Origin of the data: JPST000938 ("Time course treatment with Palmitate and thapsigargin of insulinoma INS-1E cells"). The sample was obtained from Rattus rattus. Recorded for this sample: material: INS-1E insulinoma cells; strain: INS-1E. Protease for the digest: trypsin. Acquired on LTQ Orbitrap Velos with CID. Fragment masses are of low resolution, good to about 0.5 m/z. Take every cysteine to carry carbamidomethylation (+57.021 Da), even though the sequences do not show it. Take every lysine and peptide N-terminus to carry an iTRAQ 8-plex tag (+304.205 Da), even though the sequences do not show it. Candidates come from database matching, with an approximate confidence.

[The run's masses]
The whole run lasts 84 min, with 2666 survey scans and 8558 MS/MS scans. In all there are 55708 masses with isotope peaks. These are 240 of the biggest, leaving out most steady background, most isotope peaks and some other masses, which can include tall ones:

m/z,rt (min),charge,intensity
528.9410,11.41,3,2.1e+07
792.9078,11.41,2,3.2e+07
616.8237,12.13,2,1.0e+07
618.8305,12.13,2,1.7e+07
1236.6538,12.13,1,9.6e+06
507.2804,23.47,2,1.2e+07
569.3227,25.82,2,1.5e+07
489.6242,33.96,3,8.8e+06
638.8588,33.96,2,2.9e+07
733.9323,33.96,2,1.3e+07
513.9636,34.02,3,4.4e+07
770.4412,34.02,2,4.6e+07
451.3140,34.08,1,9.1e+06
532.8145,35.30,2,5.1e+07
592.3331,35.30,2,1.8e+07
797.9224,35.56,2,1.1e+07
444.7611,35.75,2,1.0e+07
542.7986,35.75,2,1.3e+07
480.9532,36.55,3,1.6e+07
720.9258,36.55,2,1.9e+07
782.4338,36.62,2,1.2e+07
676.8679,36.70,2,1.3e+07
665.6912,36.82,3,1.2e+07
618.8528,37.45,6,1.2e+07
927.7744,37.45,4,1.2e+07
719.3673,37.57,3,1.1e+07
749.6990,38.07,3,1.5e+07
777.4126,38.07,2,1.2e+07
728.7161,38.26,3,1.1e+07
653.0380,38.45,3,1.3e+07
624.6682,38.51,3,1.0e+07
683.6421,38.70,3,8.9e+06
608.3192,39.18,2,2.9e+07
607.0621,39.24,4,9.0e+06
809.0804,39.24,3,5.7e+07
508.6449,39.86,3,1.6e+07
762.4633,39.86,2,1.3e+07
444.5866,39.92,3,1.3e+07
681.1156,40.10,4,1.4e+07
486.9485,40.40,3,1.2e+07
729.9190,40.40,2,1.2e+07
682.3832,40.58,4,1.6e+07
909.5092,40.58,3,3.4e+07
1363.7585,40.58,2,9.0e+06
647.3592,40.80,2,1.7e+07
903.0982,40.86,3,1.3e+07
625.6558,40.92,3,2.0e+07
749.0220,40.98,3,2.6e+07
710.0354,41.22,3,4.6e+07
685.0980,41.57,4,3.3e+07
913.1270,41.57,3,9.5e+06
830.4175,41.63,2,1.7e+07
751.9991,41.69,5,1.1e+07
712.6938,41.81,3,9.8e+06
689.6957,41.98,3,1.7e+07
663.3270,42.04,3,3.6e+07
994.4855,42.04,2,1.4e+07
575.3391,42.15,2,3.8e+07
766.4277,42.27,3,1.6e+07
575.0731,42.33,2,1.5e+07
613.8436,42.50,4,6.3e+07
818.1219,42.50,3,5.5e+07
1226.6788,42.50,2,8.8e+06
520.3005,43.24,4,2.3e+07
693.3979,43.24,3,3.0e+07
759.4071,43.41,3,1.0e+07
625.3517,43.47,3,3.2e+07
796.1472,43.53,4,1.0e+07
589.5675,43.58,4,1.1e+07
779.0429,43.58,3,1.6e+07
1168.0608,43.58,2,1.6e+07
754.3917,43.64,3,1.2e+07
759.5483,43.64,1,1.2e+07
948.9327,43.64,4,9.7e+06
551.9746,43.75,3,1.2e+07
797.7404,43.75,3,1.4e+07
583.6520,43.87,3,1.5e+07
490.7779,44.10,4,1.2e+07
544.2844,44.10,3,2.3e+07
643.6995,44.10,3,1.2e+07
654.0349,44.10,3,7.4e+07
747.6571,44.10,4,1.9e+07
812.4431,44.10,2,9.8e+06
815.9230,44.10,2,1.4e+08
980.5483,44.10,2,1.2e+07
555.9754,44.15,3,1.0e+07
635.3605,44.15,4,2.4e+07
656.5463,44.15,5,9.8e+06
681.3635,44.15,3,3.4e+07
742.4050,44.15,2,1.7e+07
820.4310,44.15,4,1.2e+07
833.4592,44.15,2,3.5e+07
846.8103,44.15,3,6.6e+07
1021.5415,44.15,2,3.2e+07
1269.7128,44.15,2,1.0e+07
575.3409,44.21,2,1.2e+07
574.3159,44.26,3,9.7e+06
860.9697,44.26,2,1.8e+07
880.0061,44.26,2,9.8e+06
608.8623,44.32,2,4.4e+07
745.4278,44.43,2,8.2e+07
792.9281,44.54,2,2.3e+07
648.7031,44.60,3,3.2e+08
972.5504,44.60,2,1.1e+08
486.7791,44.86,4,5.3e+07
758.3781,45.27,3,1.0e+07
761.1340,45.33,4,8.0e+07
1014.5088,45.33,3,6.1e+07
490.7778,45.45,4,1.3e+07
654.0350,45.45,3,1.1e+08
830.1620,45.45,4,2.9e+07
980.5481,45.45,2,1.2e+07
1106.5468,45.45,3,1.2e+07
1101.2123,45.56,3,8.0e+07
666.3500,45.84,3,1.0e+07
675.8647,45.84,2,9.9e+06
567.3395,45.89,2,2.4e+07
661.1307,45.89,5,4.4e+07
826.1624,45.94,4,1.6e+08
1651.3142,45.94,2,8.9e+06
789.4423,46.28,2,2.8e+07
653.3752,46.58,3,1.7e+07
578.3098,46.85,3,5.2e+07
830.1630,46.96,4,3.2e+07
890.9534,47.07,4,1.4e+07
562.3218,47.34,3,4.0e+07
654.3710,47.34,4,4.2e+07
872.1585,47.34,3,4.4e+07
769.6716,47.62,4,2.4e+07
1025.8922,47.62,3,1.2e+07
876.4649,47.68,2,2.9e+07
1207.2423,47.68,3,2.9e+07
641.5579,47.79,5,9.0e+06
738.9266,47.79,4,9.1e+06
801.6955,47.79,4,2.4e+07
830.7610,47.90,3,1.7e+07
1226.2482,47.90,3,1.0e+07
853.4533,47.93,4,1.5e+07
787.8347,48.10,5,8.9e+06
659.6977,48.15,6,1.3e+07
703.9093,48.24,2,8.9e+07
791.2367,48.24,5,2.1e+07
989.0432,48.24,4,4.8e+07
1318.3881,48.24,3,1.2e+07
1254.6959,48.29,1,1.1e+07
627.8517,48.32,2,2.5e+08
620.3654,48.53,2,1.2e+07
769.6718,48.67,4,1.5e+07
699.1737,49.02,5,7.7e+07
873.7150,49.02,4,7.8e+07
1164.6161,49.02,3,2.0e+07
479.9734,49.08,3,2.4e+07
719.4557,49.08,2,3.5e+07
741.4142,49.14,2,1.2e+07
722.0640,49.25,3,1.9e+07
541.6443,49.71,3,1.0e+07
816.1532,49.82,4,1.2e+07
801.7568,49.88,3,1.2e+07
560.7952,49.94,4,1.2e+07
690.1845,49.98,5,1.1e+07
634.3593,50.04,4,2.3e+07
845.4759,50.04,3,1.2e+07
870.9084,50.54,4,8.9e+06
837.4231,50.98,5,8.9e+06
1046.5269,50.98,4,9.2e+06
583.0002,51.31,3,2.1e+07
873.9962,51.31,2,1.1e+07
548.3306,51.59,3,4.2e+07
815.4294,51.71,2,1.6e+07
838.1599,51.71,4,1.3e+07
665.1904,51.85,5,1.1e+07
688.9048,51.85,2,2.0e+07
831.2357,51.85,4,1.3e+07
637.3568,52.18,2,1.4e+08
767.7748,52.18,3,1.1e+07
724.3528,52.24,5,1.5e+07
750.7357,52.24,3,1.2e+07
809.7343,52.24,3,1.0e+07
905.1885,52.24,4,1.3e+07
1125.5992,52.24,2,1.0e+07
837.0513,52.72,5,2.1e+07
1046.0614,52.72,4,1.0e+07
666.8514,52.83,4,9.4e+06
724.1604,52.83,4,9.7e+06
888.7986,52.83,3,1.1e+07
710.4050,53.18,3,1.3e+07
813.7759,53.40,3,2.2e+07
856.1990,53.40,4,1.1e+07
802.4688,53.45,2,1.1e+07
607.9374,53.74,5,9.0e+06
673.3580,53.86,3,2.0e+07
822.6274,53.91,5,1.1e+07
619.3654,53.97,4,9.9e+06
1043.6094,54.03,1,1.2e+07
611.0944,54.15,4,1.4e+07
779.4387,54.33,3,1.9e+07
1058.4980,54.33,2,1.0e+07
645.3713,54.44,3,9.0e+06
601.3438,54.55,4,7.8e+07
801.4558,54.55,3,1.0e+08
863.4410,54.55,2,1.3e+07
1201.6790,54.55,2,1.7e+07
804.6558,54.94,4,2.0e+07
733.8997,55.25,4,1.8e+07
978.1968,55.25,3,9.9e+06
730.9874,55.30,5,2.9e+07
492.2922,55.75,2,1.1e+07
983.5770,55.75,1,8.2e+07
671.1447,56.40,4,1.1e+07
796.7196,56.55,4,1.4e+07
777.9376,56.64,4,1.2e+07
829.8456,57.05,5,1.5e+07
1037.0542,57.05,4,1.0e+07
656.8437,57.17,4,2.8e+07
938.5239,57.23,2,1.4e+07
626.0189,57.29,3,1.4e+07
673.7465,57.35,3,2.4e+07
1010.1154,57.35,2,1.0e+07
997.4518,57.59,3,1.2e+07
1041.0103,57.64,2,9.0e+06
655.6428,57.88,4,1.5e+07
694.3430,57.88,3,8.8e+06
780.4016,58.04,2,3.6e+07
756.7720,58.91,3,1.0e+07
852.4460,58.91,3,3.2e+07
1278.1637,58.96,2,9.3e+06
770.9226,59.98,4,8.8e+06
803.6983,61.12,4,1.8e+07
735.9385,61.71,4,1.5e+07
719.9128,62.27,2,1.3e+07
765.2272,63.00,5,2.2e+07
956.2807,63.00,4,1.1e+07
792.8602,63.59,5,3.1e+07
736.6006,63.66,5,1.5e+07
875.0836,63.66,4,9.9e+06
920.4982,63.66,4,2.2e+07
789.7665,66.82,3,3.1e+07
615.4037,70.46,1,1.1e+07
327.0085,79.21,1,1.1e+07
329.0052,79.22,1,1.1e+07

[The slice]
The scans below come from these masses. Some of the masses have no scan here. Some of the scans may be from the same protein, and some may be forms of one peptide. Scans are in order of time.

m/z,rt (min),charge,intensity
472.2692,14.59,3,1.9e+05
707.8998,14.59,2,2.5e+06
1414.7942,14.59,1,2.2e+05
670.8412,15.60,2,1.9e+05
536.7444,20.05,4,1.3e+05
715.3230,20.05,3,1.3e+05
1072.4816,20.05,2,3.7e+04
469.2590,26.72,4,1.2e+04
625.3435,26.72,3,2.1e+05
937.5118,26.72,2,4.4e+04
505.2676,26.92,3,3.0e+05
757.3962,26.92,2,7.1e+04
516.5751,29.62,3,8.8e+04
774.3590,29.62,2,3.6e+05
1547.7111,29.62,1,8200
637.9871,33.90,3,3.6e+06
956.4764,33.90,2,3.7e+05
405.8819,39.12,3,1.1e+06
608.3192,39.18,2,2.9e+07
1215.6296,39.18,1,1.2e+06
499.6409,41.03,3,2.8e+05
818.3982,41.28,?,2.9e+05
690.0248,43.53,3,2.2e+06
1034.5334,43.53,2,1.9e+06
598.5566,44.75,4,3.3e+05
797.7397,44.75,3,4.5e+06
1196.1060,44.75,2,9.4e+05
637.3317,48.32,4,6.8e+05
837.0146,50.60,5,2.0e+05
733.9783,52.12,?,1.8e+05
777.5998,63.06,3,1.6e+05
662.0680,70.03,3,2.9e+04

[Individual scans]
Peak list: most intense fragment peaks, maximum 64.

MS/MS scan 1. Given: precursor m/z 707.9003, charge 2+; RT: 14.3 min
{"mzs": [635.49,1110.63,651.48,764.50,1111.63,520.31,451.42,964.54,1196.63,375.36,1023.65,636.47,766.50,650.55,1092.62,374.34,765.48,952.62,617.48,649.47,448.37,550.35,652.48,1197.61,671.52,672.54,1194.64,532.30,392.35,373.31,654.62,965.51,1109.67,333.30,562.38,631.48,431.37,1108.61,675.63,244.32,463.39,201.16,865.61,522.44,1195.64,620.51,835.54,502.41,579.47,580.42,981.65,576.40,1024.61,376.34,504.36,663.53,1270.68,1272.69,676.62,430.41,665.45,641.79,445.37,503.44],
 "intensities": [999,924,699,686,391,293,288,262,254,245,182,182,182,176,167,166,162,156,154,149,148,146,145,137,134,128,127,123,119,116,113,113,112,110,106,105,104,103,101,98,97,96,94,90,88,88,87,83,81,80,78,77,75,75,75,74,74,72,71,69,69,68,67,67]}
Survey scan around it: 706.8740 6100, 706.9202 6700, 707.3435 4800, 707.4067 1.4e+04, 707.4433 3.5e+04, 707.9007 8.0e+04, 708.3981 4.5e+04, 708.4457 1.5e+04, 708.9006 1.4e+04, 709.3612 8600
Call: SASVDAEK (0.99)
Source protein: Cullin-4A (Cul4a, B2RYJ3, Rattus norvegicus)
Ions assigned: [(392.35, "b1+"), (445.37, "b2-H2O+"), (451.42, "y1+"), (463.39, "b2+"), (522.44, "a3+"), (532.30, "b3-H2O+"), (550.35, "b3+"), (562.38, "y2-H2O+"), (580.42, "y2+"), (631.48, "b4-H2O+"), (649.47, "b4+"), (651.48, "y3+"), (652.48, "y3+ isotope"), (764.50, "b5+"), (765.48, "b5+ isotope"), (766.50, "y4+"), (835.54, "b6+"), (865.61, "y5+"), (952.62, "y6+"), (964.54, "b7+"), (965.51, "b7+ isotope"), (1023.65, "y7+"), (1024.61, "y7+ isotope")]

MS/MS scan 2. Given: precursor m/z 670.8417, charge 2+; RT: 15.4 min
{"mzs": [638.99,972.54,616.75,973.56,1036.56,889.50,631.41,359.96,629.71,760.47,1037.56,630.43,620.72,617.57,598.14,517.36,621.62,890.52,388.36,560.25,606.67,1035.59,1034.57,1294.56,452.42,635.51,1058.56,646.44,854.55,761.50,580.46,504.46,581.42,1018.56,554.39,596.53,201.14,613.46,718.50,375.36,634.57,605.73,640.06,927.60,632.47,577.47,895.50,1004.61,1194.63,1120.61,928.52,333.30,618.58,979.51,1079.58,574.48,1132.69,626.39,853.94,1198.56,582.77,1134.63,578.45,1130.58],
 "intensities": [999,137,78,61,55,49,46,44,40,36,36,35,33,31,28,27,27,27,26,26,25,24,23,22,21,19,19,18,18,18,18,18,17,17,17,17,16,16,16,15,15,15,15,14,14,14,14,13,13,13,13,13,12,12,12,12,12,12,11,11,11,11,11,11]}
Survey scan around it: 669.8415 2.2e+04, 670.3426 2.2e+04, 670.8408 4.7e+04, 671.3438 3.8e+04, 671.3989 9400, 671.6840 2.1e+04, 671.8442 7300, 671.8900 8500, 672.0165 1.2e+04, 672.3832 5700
Call: M(+15.99)EEANLASR (0.90)
Source protein: Splicing factor, arginine/serine-rich 19 (Scaf1, Q63624, Rattus norvegicus)
Ions assigned: [(452.42, "b1+"), (560.25, "y5+"), (631.41, "y6+"), (632.47, "y6+ isotope"), (760.47, "y7+"), (761.50, "y7+ isotope"), (889.50, "y8+"), (890.52, "y8+ isotope")]

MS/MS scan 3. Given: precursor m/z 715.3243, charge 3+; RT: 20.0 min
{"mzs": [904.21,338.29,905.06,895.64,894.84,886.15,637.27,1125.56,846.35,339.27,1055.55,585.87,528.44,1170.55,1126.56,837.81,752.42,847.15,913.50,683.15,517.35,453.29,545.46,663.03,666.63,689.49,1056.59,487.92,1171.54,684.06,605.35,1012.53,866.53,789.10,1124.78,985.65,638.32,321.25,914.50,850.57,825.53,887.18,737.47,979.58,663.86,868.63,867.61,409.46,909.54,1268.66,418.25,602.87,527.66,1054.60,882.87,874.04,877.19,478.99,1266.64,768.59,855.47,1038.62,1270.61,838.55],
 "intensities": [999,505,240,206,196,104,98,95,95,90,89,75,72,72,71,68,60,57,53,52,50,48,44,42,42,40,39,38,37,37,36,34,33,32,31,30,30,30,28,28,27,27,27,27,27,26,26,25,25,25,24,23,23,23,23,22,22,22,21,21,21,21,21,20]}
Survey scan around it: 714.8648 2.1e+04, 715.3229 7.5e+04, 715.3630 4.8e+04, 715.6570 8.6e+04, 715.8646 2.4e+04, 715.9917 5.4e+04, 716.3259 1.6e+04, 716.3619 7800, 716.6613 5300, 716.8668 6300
Call: SW(+31.99)SSRDDYSRDDYR (0.80)
Source protein: Eukaryotic translation initiation factor 4B (Eif4b, Q5RKG9, Rattus norvegicus), if the peptide is right
Ions assigned: [(321.25, "y2-NH3+"), (338.29, "y2+"), (453.29, "y3+"), (487.92, "y7++"), (545.46, "y8++"), (585.87, "b7++"), (602.87, "y9++"), (789.10, "b10++"), (846.35, "b11++"), (894.84, "b12-H2O++"), (904.21, "b12++"), (985.65, "b13++"), (1055.55, "b6+"), (1056.59, "b6+ isotope"), (1170.55, "b7+"), (1171.54, "b7+ isotope")]

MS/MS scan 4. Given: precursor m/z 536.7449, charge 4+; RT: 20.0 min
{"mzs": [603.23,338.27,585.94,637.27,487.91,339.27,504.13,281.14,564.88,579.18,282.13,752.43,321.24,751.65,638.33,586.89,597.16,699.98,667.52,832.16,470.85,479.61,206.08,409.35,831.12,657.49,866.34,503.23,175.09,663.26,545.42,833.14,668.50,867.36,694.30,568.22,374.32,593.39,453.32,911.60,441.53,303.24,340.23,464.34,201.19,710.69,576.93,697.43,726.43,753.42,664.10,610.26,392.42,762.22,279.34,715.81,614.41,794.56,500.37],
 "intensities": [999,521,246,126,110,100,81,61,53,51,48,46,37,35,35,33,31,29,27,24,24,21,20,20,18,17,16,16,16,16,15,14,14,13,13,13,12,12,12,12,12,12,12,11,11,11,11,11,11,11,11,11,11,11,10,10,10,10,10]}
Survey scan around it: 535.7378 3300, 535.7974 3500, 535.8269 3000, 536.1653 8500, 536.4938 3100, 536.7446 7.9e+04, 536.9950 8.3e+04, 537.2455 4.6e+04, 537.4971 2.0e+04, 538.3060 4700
Call: SW(+31.99)SSRDDYSRDDYR (0.90)
Source protein: Eukaryotic translation initiation factor 4B (Eif4b, Q5RKG9, Rattus norvegicus)
Ions assigned: [(321.24, "y2-NH3+"), (338.27, "y2+"), (470.85, "b5++"), (487.91, "y7++"), (585.94, "b7++"), (603.23, "y9++ or b12+++"), (667.52, "b8++")]

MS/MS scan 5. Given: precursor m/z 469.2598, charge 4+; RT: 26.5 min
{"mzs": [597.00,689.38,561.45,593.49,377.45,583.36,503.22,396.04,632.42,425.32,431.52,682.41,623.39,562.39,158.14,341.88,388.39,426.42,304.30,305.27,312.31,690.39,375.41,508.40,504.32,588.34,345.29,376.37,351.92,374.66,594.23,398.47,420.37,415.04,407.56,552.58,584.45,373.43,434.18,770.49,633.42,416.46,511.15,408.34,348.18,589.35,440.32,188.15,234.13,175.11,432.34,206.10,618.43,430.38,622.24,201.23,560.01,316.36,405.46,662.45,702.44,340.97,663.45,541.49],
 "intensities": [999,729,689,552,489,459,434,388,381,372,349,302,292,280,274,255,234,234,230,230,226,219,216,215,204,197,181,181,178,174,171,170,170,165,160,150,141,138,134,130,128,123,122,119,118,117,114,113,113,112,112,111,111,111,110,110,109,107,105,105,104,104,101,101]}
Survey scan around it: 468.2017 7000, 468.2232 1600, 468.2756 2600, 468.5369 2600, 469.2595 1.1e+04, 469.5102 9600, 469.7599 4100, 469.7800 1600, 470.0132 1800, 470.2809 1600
Call: DYVAKGEDVNR (0.99)
Source protein: Myotrophin (Mtpn, P62775, Rattus norvegicus)
Ions assigned: [(158.14, "y1-NH3+"), (175.11, "y1+"), (345.29, "y6++"), (377.45, "b4++"), (388.39, "y3+"), (420.37, "b1+"), (431.52, "y9+++"), (503.22, "y4+"), (561.45, "y7++"), (583.36, "b2+"), (584.45, "b2+ isotope"), (593.49, "b5++"), (597.00, "y8++"), (632.42, "y5+"), (633.42, "y5+ isotope"), (682.41, "b3+"), (689.38, "y6+"), (690.39, "y6+ isotope")]

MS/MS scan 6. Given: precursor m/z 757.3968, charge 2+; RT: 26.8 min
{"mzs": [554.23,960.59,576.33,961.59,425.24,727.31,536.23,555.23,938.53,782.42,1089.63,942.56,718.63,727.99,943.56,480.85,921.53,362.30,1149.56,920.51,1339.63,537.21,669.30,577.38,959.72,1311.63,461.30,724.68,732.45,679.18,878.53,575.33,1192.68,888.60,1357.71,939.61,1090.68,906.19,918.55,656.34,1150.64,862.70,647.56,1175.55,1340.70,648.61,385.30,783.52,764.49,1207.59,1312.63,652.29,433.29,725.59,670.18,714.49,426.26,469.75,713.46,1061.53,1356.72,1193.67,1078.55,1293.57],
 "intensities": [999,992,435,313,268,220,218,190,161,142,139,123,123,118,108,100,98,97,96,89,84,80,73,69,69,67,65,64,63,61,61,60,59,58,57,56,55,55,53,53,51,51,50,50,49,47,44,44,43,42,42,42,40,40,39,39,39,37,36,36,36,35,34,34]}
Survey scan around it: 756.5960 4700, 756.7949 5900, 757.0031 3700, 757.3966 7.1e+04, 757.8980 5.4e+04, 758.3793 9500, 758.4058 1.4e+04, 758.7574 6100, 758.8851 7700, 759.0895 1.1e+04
Call: GVDRIDESYR (0.99)
Source protein: SEC23-interacting protein (Sec23ip, A6IA18, Rattus norvegicus)
Ions assigned: [(362.30, "b1+"), (425.24, "y3+"), (426.26, "y3+ isotope"), (433.29, "a2+"), (461.30, "b2+"), (469.75, "y7++"), (480.85, "b6++"), (536.23, "y4-H2O+"), (537.21, "y4-H2O+ isotope"), (554.23, "y4+"), (555.23, "y4+ isotope"), (576.33, "b3+"), (577.38, "b3+ isotope"), (652.29, "y5-NH3+"), (669.30, "y5+"), (670.18, "y5+ isotope"), (714.49, "b4-H2O+"), (732.45, "b4+"), (764.49, "y6-H2O+"), (782.42, "y6+"), (783.52, "y6+ isotope"), (920.51, "y7-H2O+"), (921.53, "y7-NH3+"), (938.53, "y7+"), (939.61, "y7+ isotope"), (942.56, "b6-H2O+"), (960.59, "b6+"), (961.59, "b6+ isotope"), (1089.63, "b7+"), (1090.68, "b7+ isotope"), (1339.63, "b9+"), (1340.70, "b9+ isotope")]

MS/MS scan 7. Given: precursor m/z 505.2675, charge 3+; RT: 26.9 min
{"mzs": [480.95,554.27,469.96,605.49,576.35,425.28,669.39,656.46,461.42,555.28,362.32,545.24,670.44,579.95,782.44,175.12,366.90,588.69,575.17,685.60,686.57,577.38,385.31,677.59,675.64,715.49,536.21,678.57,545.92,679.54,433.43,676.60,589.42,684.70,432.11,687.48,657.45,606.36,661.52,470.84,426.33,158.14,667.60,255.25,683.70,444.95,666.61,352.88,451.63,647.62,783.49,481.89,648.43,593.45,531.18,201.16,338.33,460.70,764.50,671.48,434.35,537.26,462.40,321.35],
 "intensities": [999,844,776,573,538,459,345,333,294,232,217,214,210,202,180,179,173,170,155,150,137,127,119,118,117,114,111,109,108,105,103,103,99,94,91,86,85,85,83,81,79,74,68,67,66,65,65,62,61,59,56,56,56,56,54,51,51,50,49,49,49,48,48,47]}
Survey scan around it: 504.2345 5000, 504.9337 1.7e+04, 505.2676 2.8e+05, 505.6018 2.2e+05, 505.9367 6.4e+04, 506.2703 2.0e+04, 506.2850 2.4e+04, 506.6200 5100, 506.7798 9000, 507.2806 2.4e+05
Same neutral mass as scan 6, in a different charge state and at about the same time. Recurring here: scan 6's b2+, b3+, b6++, y3+, y4+, y5+, y6+ and y7++.
Call: GVDRIDESYR (0.99)
Source protein: SEC23-interacting protein (Sec23ip, A6IA18, Rattus norvegicus)
Ions assigned: [(158.14, "y1-NH3+"), (175.12, "y1+"), (338.33, "y2+"), (362.32, "b1+"), (366.90, "b4++"), (425.28, "y3+"), (426.33, "y3+ isotope"), (433.43, "a2+"), (461.42, "b2+"), (462.40, "b2+ isotope"), (469.96, "y7++"), (480.95, "b6++"), (545.24, "b7++"), (554.27, "y4+"), (555.28, "y4+ isotope"), (576.35, "b3+"), (577.38, "b3+ isotope"), (579.95, "b8-H2O++"), (661.52, "b9-H2O++"), (669.39, "y5+"), (715.49, "b4-NH3+"), (782.44, "y6+"), (783.49, "y6+ isotope")]

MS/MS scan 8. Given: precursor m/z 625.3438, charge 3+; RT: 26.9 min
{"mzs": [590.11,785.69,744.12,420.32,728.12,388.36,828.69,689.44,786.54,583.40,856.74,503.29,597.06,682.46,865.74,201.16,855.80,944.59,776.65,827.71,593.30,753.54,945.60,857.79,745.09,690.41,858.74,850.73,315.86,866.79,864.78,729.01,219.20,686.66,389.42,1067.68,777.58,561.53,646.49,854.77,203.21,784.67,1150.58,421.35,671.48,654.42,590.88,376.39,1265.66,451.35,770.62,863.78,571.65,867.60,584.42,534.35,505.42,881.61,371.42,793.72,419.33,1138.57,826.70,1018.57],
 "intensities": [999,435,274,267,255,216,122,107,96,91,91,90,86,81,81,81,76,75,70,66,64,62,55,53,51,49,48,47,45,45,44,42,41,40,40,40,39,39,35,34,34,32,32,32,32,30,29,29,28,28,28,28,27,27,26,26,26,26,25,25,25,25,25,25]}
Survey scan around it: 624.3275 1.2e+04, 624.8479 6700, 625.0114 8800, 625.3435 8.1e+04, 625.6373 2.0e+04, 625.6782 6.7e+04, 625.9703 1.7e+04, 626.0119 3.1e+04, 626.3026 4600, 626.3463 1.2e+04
Same neutral mass as scan 5, in a different charge state and at about the same time. Recurring here: scan 5's b1+, b2+, b3+, y3+, y4+, y6+, y7++ and y8++.
Call: DYVAKGEDVNR (0.99)
Source protein: Myotrophin (Mtpn, P62775, Rattus norvegicus)
Ions assigned: [(388.36, "y3+"), (389.42, "y3+ isotope"), (420.32, "b1+"), (421.35, "b1+ isotope"), (503.29, "y4+"), (561.53, "y7++"), (583.40, "b2+"), (597.06, "y8++"), (646.49, "y9++"), (654.42, "a3+"), (682.46, "b3+"), (686.66, "b7++"), (689.44, "y6+"), (690.41, "y6+ isotope"), (728.12, "y10++"), (744.12, "b8++"), (753.54, "b4+"), (793.72, "b9++"), (850.73, "b10++")]

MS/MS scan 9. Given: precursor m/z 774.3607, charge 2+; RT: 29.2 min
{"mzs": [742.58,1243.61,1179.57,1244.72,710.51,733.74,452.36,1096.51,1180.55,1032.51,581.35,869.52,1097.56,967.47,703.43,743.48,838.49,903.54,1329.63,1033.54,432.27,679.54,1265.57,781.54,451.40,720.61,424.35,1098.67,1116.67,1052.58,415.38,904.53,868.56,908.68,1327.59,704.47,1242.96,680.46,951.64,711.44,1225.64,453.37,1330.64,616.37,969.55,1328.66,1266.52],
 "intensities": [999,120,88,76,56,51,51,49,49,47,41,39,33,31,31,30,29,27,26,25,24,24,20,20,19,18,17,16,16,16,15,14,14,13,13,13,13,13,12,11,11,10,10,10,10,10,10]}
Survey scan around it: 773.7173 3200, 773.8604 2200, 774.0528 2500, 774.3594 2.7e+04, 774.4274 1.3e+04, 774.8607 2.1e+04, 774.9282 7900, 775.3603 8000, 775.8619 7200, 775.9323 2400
Call: FEEASTM(+15.99)PCR (0.90)
Source protein: Transducin beta-like protein 2 (Tbl2, A6J0E6, Rattus norvegicus)
Ions assigned: [(432.27, "y3+"), (452.36, "b1+"), (453.37, "b1+ isotope"), (581.35, "b2+"), (710.51, "b3+"), (711.44, "b3+ isotope"), (838.49, "y7+"), (967.47, "y8+"), (969.55, "b6+"), (1096.51, "y9+"), (1097.56, "y9+ isotope")]

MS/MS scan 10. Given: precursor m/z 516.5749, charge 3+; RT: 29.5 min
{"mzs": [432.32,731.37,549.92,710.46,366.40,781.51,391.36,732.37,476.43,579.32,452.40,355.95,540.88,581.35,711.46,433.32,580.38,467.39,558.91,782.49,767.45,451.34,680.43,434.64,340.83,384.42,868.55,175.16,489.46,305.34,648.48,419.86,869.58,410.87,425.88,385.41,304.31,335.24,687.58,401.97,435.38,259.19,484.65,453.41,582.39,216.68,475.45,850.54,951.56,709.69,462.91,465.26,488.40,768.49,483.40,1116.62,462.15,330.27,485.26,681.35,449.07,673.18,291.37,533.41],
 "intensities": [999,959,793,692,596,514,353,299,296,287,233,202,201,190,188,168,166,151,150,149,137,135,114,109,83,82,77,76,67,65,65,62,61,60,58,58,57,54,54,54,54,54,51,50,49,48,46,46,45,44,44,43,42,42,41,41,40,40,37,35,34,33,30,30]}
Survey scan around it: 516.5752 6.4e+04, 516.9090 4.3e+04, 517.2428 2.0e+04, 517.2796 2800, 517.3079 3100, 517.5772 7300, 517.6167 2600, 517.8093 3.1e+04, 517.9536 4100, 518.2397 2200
The same neutral mass as scan 9, in a different charge state and at about the same time. Recurring here: that scan's b1+, b2+, b3+ and y3+.
Call: FEEASTM(+15.99)PCR (0.99)
Source protein: Transducin beta-like protein 2 (Tbl2, A6J0E6, Rattus norvegicus)
Ions assigned: [(175.16, "y1+"), (216.68, "y3++"), (335.24, "y2+"), (340.83, "y5++"), (355.95, "b3++"), (384.42, "y6++"), (391.36, "b4++"), (419.86, "y7++"), (425.88, "b5-H2O++"), (432.32, "y3+"), (433.32, "y3+ isotope"), (434.64, "b5++"), (452.40, "b1+"), (453.41, "b1+ isotope"), (476.43, "b6-H2O++"), (549.92, "b7-H2O++"), (558.91, "b7++"), (579.32, "y4+"), (581.35, "b2+"), (582.39, "b2+ isotope"), (680.43, "y5+"), (681.35, "y5+ isotope"), (687.58, "b9++"), (710.46, "b3+"), (711.46, "b3+ isotope"), (767.45, "y6+"), (768.49, "y6+ isotope"), (781.51, "b4+"), (782.49, "b4+ isotope"), (850.54, "b5-H2O+"), (868.55, "b5+"), (951.56, "b6-H2O+"), (1116.62, "b7+")]

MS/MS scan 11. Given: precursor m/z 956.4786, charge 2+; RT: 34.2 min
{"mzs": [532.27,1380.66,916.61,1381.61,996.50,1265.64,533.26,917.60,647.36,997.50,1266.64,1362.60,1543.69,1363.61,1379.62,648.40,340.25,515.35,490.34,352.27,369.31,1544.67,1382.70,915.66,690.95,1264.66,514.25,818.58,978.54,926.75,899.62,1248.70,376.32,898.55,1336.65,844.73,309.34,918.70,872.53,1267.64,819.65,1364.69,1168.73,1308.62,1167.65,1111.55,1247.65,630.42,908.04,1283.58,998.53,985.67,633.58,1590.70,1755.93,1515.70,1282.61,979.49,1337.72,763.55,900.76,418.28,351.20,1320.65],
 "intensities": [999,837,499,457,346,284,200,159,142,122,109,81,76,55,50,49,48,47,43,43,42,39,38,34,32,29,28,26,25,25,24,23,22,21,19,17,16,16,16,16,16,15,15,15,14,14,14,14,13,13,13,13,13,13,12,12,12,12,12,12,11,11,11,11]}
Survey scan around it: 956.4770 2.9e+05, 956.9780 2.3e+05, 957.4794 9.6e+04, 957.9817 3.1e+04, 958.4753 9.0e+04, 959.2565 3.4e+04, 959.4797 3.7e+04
Call: ARPATDSFDDYPPR (0.99)
Source protein: Eukaryotic translation initiation factor 4B (Eif4b, Q5RKG9, Rattus norvegicus)
Ions assigned: [(352.27, "y3-NH3+"), (369.31, "y3+"), (376.32, "b1+"), (532.27, "y4+"), (533.26, "y4+ isotope"), (647.36, "y5+"), (648.40, "y5+ isotope"), (898.55, "b6-H2O+"), (899.62, "b6-NH3+"), (900.76, "b6-NH3+ isotope"), (916.61, "b6+"), (917.60, "b6+ isotope"), (978.54, "y8-H2O+"), (996.50, "y8+"), (997.50, "y8+ isotope"), (1247.65, "b9-H2O+"), (1248.70, "b9-NH3+"), (1265.64, "b9+"), (1266.64, "b9+ isotope"), (1362.60, "y12-H2O+ or b10-H2O+"), (1380.66, "y12+"), (1381.61, "y12+ isotope"), (1543.69, "b11+"), (1544.67, "b11+ isotope")]

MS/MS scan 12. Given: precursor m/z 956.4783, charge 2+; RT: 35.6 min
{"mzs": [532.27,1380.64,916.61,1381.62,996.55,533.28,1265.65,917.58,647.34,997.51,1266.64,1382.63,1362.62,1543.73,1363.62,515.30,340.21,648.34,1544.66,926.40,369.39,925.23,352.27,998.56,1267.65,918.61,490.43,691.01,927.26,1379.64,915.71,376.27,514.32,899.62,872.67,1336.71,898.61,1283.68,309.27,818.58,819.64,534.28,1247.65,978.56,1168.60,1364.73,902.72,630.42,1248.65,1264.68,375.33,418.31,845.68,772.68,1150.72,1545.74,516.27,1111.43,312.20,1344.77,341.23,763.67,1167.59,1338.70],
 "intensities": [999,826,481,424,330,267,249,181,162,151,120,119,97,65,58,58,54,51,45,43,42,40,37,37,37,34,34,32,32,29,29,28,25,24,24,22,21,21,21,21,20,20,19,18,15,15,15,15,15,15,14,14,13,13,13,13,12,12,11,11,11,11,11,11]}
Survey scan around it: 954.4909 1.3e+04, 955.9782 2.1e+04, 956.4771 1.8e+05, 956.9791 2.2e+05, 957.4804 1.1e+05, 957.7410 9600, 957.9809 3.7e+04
Same precursor as scan 11. Shared peaks include scan 11's b6+, b9+, b11+, y3+, y4+, y5+, y8+ and y12+.
Call: ARPATDSFDDYPPR (0.99)
Source protein: Eukaryotic translation initiation factor 4B (Eif4b, Q5RKG9, Rattus norvegicus)
Ions assigned: [(352.27, "y3-NH3+"), (369.39, "y3+"), (376.27, "b1+"), (532.27, "y4+"), (533.28, "y4+ isotope"), (647.34, "y5+"), (648.34, "y5+ isotope"), (898.61, "b6-H2O+"), (899.62, "b6-NH3+"), (916.61, "b6+"), (917.58, "b6+ isotope"), (996.55, "y8+"), (997.51, "y8+ isotope"), (1247.65, "b9-H2O+"), (1265.65, "b9+"), (1266.64, "b9+ isotope"), (1283.68, "y11+"), (1362.62, "y12-H2O+ or b10-H2O+"), (1380.64, "y12+"), (1381.62, "y12+ isotope"), (1543.73, "b11+"), (1544.66, "b11+ isotope")]

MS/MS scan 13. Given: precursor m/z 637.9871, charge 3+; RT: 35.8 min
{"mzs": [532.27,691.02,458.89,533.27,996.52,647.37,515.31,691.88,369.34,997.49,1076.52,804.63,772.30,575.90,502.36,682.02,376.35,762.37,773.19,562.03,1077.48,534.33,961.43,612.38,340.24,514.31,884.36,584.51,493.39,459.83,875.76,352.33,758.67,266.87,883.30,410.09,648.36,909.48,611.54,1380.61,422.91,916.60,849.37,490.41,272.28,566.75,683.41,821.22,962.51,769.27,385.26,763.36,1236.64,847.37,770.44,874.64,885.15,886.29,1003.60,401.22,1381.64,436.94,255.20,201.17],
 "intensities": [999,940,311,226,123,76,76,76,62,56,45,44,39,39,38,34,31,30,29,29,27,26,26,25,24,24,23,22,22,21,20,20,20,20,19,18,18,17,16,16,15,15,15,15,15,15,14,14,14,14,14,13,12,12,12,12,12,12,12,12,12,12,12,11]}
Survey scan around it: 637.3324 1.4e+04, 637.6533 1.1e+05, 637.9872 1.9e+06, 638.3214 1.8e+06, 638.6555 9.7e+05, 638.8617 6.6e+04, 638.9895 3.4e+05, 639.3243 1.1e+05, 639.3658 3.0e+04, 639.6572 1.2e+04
Same neutral mass as scan 12, at another charge and at about the same time. Shared peaks include that scan's b1+, y3+, y4+, y5+ and y8+.
Call: ARPATDSFDDYPPR (0.99)
Source protein: Eukaryotic translation initiation factor 4B (Eif4b, Q5RKG9, Rattus norvegicus)
Ions assigned: [(352.33, "y3-NH3+"), (369.34, "y3+"), (376.35, "b1+"), (458.89, "b6++"), (493.39, "b7-H2O++"), (502.36, "b7++"), (532.27, "y4+"), (533.27, "y4+ isotope"), (575.90, "b8++"), (612.38, "b3-NH3+"), (647.37, "y5+"), (648.36, "y5+ isotope"), (691.02, "y12++ or b10++"), (762.37, "y6+"), (763.36, "y6+ isotope"), (772.30, "b11++"), (996.52, "y8+"), (997.49, "y8+ isotope")]

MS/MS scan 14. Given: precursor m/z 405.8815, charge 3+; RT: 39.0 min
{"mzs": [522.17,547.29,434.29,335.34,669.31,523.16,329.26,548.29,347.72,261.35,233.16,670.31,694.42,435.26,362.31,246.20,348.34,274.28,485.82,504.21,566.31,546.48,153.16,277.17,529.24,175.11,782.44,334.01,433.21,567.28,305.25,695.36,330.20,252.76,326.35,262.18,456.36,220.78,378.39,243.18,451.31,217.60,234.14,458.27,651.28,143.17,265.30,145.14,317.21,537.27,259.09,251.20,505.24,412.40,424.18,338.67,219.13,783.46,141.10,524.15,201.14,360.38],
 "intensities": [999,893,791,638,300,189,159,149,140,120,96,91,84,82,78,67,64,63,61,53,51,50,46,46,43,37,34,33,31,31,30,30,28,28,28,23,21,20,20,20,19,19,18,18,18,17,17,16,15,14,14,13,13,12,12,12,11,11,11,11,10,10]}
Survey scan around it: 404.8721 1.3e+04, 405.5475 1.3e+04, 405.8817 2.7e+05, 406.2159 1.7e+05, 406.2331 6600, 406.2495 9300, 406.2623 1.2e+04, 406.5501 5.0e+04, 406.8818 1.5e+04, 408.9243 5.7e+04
Call: ELFEM(+15.99)AR (0.99)
Source protein: 26S proteasome regulatory subunit 7 (Psmc2, Q63347, Rattus norvegicus)
Ions assigned: [(175.11, "y1+"), (246.20, "y2+"), (261.35, "y4++"), (335.34, "y5++"), (347.72, "b3++"), (434.29, "b1+"), (435.26, "b1+ isotope"), (485.82, "b5++"), (504.21, "y4-H2O+"), (505.24, "y4-H2O+ isotope"), (522.17, "y4+"), (523.16, "y4+ isotope"), (529.24, "b2-H2O+"), (547.29, "b2+"), (548.29, "b2+ isotope"), (669.31, "y5+"), (670.31, "y5+ isotope"), (694.42, "b3+"), (695.36, "b3+ isotope"), (782.44, "y6+"), (783.46, "y6+ isotope")]

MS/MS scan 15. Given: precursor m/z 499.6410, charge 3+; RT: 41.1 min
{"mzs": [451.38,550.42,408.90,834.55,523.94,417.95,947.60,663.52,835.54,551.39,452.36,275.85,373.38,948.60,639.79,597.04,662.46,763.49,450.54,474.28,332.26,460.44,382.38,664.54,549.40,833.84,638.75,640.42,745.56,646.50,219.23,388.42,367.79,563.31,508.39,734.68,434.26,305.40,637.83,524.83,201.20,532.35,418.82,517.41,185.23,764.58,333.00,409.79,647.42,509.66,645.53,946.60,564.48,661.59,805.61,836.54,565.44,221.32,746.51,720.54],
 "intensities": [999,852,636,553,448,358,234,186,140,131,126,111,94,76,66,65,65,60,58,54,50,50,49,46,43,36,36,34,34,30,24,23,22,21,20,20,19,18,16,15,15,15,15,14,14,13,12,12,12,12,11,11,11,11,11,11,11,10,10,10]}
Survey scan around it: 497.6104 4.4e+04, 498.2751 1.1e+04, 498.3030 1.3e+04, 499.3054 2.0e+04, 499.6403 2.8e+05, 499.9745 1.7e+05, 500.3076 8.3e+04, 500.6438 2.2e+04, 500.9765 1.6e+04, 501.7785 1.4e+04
Call: EEVTAIVK (0.99)
Source protein: Arf-GAP with Rho-GAP domain, ANK repeat and PH domain-containing protein 1 (Arap1, A0A8I6AQA1, Rattus norvegicus)
Ions assigned: [(275.85, "y2++"), (367.79, "y4++"), (373.38, "b4-H2O++"), (382.38, "b4++"), (408.90, "b5-H2O++"), (417.95, "b5++"), (451.38, "y1+"), (452.36, "y1+ isotope"), (474.28, "b6++"), (523.94, "b7++"), (550.42, "y2+"), (551.39, "y2+ isotope"), (563.31, "b2+"), (646.50, "y3-NH3+"), (647.42, "y3-NH3+ isotope"), (662.46, "b3+"), (663.52, "y3+"), (664.54, "y3+ isotope"), (763.49, "b4+"), (764.58, "b4+ isotope"), (834.55, "b5+"), (947.60, "b6+"), (948.60, "b6+ isotope")]

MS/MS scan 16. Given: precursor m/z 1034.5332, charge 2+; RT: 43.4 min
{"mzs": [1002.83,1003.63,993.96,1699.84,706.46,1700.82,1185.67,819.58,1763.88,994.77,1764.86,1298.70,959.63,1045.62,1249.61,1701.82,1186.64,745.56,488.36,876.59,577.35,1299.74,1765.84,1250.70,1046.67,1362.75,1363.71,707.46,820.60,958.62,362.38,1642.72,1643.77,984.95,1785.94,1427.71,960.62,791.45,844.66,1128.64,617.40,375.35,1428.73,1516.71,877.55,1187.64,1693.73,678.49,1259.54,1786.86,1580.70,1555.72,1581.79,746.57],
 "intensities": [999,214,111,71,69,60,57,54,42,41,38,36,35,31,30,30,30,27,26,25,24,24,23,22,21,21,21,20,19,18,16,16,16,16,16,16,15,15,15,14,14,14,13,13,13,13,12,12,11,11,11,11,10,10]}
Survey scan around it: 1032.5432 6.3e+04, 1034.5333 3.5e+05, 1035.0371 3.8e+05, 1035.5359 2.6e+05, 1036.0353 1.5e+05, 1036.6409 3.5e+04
Call: GSQELGM(+15.99)SNVQELSLR (0.90)
Source protein: Brefeldin A-inhibited guanine nucleotide-exchange protein 1 (Arfgef1, D4A631, Rattus norvegicus)
Ions assigned: [(375.35, "y3+"), (488.36, "y4+"), (577.35, "b3+"), (617.40, "y5+"), (706.46, "b4+"), (707.46, "b4+ isotope"), (745.56, "y6+"), (746.57, "y6+ isotope"), (819.58, "b5+"), (820.60, "b5+ isotope"), (876.59, "b6+"), (877.55, "b6+ isotope"), (1045.62, "y9+"), (1046.67, "y9+ isotope"), (1249.61, "y11+"), (1250.70, "y11+ isotope"), (1362.75, "y12+"), (1363.71, "y12+ isotope"), (1763.88, "b14-NH3+"), (1764.86, "b14-NH3+ isotope")]

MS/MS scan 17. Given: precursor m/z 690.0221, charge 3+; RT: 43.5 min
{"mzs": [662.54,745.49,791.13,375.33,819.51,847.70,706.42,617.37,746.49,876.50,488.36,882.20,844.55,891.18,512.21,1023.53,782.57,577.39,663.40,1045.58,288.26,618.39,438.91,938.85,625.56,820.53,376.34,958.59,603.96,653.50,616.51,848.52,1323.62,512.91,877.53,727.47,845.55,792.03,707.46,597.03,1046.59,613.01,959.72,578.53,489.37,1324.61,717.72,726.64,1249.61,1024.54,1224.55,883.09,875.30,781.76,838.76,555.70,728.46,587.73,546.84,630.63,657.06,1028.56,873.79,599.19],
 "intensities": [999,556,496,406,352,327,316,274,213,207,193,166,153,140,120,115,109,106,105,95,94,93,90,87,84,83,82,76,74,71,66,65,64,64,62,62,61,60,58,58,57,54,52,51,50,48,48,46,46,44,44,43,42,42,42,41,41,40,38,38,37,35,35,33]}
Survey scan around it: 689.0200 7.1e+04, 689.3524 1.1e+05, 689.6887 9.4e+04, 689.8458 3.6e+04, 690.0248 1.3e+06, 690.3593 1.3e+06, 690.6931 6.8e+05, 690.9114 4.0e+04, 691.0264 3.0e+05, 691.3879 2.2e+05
Same neutral mass as scan 16, at another charge and at about the same time. The peaks in common include that scan's b5+, b6+, y3+, y4+, y5+, y6+, y9+ and y11+.
Call: GSQELGM(+15.99)SNVQELSLR (0.99)
Source protein: Brefeldin A-inhibited guanine nucleotide-exchange protein 1 (Arfgef1, D4A631, Rattus norvegicus)
Ions assigned: [(288.26, "y2+"), (375.33, "y3+"), (376.34, "y3+ isotope"), (438.91, "b6++"), (488.36, "y4+"), (489.37, "y4+ isotope"), (546.84, "b8-H2O++"), (577.39, "b3+"), (578.53, "b3+ isotope"), (597.03, "y10++"), (603.96, "b9-H2O++"), (613.01, "b9++"), (617.37, "y5+"), (618.39, "y5+ isotope"), (625.56, "y11++"), (653.50, "b10-H2O++"), (662.54, "b10++"), (706.42, "b4+"), (707.46, "b4+ isotope"), (726.64, "b11++"), (727.47, "y6-H2O+"), (745.49, "y6+"), (791.13, "b12++"), (819.51, "b5+"), (820.53, "b5+ isotope"), (844.55, "y7+"), (845.55, "y7+ isotope"), (847.70, "b13++"), (876.50, "b6+"), (877.53, "b6+ isotope"), (882.20, "b14-H2O++"), (891.18, "b14++"), (958.59, "y8+"), (959.72, "y8+ isotope"), (1023.53, "b7+"), (1024.54, "b7+ isotope"), (1028.56, "y9-NH3+"), (1045.58, "y9+"), (1046.59, "y9+ isotope"), (1224.55, "b9+"), (1249.61, "y11+"), (1323.62, "b10+"), (1324.61, "b10+ isotope")]

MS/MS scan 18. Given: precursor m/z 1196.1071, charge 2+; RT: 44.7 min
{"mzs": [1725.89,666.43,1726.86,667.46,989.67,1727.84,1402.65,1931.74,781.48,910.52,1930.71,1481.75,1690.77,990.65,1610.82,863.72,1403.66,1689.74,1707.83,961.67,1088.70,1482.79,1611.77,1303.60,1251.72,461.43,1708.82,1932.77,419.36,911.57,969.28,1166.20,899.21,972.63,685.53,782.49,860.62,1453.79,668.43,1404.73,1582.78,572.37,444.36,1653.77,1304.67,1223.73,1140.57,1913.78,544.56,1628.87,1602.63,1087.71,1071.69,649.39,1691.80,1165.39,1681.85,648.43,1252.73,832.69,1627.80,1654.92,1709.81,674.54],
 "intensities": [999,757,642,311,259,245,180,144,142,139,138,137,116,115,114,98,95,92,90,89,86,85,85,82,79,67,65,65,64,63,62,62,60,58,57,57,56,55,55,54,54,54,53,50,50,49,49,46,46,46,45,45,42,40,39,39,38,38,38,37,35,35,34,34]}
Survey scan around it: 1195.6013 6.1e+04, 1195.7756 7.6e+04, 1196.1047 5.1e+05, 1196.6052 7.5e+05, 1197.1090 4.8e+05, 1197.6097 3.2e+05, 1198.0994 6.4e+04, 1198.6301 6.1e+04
Call: RGAISAEVYTEEDAASYVR (0.99)
Source protein: cAMP-dependent protein kinase type I-alpha regulatory subunit (Prkar1a, P09456, Rattus norvegicus)
Ions assigned: [(419.36, "y3-H2O+"), (461.43, "b1+"), (572.37, "b3-NH3+"), (648.43, "y6-H2O+"), (649.39, "y6-NH3+"), (666.43, "y6+"), (667.46, "y6+ isotope"), (674.54, "a4+"), (685.53, "b4-NH3+"), (781.48, "y7+"), (782.49, "y7+ isotope"), (832.69, "a6+"), (860.62, "b6+"), (863.72, "b13++"), (910.52, "y8+"), (911.57, "y8+ isotope"), (961.67, "a7+"), (972.63, "b7-NH3+"), (989.67, "b7+"), (990.65, "b7+ isotope"), (1071.69, "b8-NH3+"), (1088.70, "b8+"), (1140.57, "y10+"), (1223.73, "a9+"), (1251.72, "b9+"), (1252.73, "b9+ isotope"), (1303.60, "y11+"), (1304.67, "y11+ isotope"), (1402.65, "y12+"), (1403.66, "y12+ isotope"), (1453.79, "a11+"), (1481.75, "b11+"), (1482.79, "b11+ isotope"), (1582.78, "a12+"), (1602.63, "y14+"), (1610.82, "b12+"), (1611.77, "b12+ isotope"), (1689.74, "y15+"), (1690.77, "y15+ isotope"), (1707.83, "b13-H2O+"), (1725.89, "b13+"), (1726.86, "b13+ isotope")]

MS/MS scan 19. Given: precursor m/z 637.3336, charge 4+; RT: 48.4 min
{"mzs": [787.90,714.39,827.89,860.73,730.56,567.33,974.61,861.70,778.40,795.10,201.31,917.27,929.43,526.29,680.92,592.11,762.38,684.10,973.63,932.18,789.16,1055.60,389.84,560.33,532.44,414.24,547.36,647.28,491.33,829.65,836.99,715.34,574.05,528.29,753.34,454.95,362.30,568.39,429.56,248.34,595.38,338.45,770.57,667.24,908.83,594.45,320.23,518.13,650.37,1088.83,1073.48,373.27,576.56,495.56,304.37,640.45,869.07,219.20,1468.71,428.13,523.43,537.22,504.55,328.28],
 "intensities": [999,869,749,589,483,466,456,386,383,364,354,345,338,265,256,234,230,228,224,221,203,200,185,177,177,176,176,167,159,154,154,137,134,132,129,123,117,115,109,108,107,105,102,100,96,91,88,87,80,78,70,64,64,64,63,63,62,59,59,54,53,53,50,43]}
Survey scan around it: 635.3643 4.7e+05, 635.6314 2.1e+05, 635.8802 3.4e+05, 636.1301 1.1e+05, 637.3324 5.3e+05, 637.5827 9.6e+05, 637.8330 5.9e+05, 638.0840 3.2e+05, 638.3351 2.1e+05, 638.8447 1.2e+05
Call: FDM(+15.99)IFIVKDEHNEER (0.99)
Source protein: DNA replication licensing factor MCM5 (Mcm5, A0ABK0M285, Rattus norvegicus)
Ions assigned: [(414.24, "b4++"), (547.36, "y4+"), (567.33, "b2+"), (568.39, "b2+ isotope"), (574.05, "y11+++"), (667.24, "y5-NH3+"), (680.92, "y8++"), (684.10, "y5+"), (714.39, "b3+"), (715.34, "b3+ isotope"), (730.56, "y9++"), (860.73, "y11++"), (917.27, "y12++"), (932.18, "b10++"), (974.61, "b5+")]

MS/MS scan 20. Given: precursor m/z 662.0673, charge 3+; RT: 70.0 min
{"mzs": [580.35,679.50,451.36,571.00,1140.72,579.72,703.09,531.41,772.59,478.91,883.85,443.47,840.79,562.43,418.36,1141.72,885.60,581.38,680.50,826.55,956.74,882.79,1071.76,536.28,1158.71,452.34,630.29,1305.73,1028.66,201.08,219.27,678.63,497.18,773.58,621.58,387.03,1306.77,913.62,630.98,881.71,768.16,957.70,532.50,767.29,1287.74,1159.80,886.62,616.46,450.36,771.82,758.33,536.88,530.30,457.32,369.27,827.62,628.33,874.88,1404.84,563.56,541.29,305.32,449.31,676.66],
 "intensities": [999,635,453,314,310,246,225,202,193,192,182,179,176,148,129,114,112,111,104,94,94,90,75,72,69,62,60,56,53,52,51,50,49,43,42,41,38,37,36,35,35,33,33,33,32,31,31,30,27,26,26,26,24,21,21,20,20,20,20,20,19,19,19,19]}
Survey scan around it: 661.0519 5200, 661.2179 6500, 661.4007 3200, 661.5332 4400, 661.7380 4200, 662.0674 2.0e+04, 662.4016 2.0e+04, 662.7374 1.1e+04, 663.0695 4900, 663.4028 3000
Call: LLIQLADSFVEK (0.99)
Source protein: Kalirin (Kalrn, P97924, Rattus norvegicus)
Ions assigned: [(418.36, "b1+"), (443.47, "b5++"), (451.36, "y1+"), (452.34, "y1+ isotope"), (457.32, "y5++"), (478.91, "b6++"), (531.41, "b2+"), (532.50, "b2+ isotope"), (562.43, "y2-H2O+"), (563.56, "y2-H2O+ isotope"), (571.00, "b8-H2O++"), (579.72, "b8++"), (580.35, "y2+"), (581.38, "y2+ isotope"), (616.46, "a3+"), (679.50, "y3+"), (680.50, "y3+ isotope"), (703.09, "b10++"), (772.59, "b4+"), (773.58, "b4+ isotope"), (826.55, "y4+"), (827.62, "y4+ isotope"), (885.60, "b5+"), (886.62, "b5+ isotope"), (913.62, "y5+"), (956.74, "b6+"), (957.70, "b6+ isotope"), (1028.66, "y6+"), (1071.76, "b7+"), (1140.72, "b8-H2O+"), (1141.72, "b8-H2O+ isotope"), (1158.71, "b8+"), (1159.80, "b8+ isotope"), (1287.74, "b9-H2O+"), (1305.73, "b9+"), (1306.77, "b9+ isotope"), (1404.84, "b10+")]

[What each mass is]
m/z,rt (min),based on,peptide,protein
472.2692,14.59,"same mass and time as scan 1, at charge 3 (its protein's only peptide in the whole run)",SASVDAEK,Cul4a (rests on one peptide)
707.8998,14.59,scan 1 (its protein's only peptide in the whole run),SASVDAEK,Cul4a (rests on one peptide)
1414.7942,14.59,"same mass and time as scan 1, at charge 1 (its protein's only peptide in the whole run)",SASVDAEK,Cul4a (rests on one peptide)
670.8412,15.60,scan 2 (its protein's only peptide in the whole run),M(+15.99)EEANLASR,Scaf1 (rests on one peptide)
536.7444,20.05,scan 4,SW(+31.99)SSRDDYSRDDYR,Eif4b
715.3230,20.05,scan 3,SW(+31.99)SSRDDYSRDDYR (uncertain),"Eif4b, if the peptide is right"
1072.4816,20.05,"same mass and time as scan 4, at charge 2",SW(+31.99)SSRDDYSRDDYR,Eif4b
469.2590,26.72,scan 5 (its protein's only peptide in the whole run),DYVAKGEDVNR,Mtpn (rests on one peptide)
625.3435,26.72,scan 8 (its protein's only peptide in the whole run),DYVAKGEDVNR,Mtpn (rests on one peptide)
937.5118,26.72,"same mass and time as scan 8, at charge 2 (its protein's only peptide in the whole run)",DYVAKGEDVNR,Mtpn (rests on one peptide)
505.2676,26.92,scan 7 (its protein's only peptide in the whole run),GVDRIDESYR,Sec23ip (rests on one peptide)
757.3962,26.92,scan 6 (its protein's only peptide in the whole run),GVDRIDESYR,Sec23ip (rests on one peptide)
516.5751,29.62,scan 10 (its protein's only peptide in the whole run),FEEASTM(+15.99)PCR,Tbl2 (rests on one peptide)
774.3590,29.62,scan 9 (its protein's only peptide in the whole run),FEEASTM(+15.99)PCR,Tbl2 (rests on one peptide)
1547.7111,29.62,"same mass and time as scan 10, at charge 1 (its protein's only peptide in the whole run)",FEEASTM(+15.99)PCR,Tbl2 (rests on one peptide)
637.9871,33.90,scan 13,ARPATDSFDDYPPR,Eif4b
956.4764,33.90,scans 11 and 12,ARPATDSFDDYPPR,Eif4b
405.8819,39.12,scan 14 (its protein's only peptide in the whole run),ELFEM(+15.99)AR,Psmc2 (rests on one peptide)
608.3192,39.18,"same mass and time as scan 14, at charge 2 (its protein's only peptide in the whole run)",ELFEM(+15.99)AR,Psmc2 (rests on one peptide)
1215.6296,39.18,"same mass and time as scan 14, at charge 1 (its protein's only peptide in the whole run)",ELFEM(+15.99)AR,Psmc2 (rests on one peptide)
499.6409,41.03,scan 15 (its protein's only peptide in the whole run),EEVTAIVK,Arap1 (rests on one peptide)
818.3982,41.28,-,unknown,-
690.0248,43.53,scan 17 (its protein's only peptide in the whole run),GSQELGM(+15.99)SNVQELSLR,Arfgef1 (rests on one peptide)
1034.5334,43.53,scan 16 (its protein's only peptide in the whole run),GSQELGM(+15.99)SNVQELSLR,Arfgef1 (rests on one peptide)
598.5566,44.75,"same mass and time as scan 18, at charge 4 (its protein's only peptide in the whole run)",RGAISAEVYTEEDAASYVR,Prkar1a (rests on one peptide)
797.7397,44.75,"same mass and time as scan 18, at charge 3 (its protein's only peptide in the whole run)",RGAISAEVYTEEDAASYVR,Prkar1a (rests on one peptide)
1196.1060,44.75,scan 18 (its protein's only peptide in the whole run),RGAISAEVYTEEDAASYVR,Prkar1a (rests on one peptide)
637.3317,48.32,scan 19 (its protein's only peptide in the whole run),FDM(+15.99)IFIVKDEHNEER,Mcm5 (rests on one peptide)
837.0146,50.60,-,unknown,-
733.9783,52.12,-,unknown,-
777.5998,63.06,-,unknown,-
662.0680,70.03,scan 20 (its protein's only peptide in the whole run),LLIQLADSFVEK,Kalrn (rests on one peptide)

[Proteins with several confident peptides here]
- Scans 4, 11, 12 and 13: 2 peptides of Eukaryotic translation initiation factor 4B (Eif4b, Q5RKG9, Rattus norvegicus). These scans cover residues 201-214 and 309-322 of its 611 residues. Scan 3 may belong here too.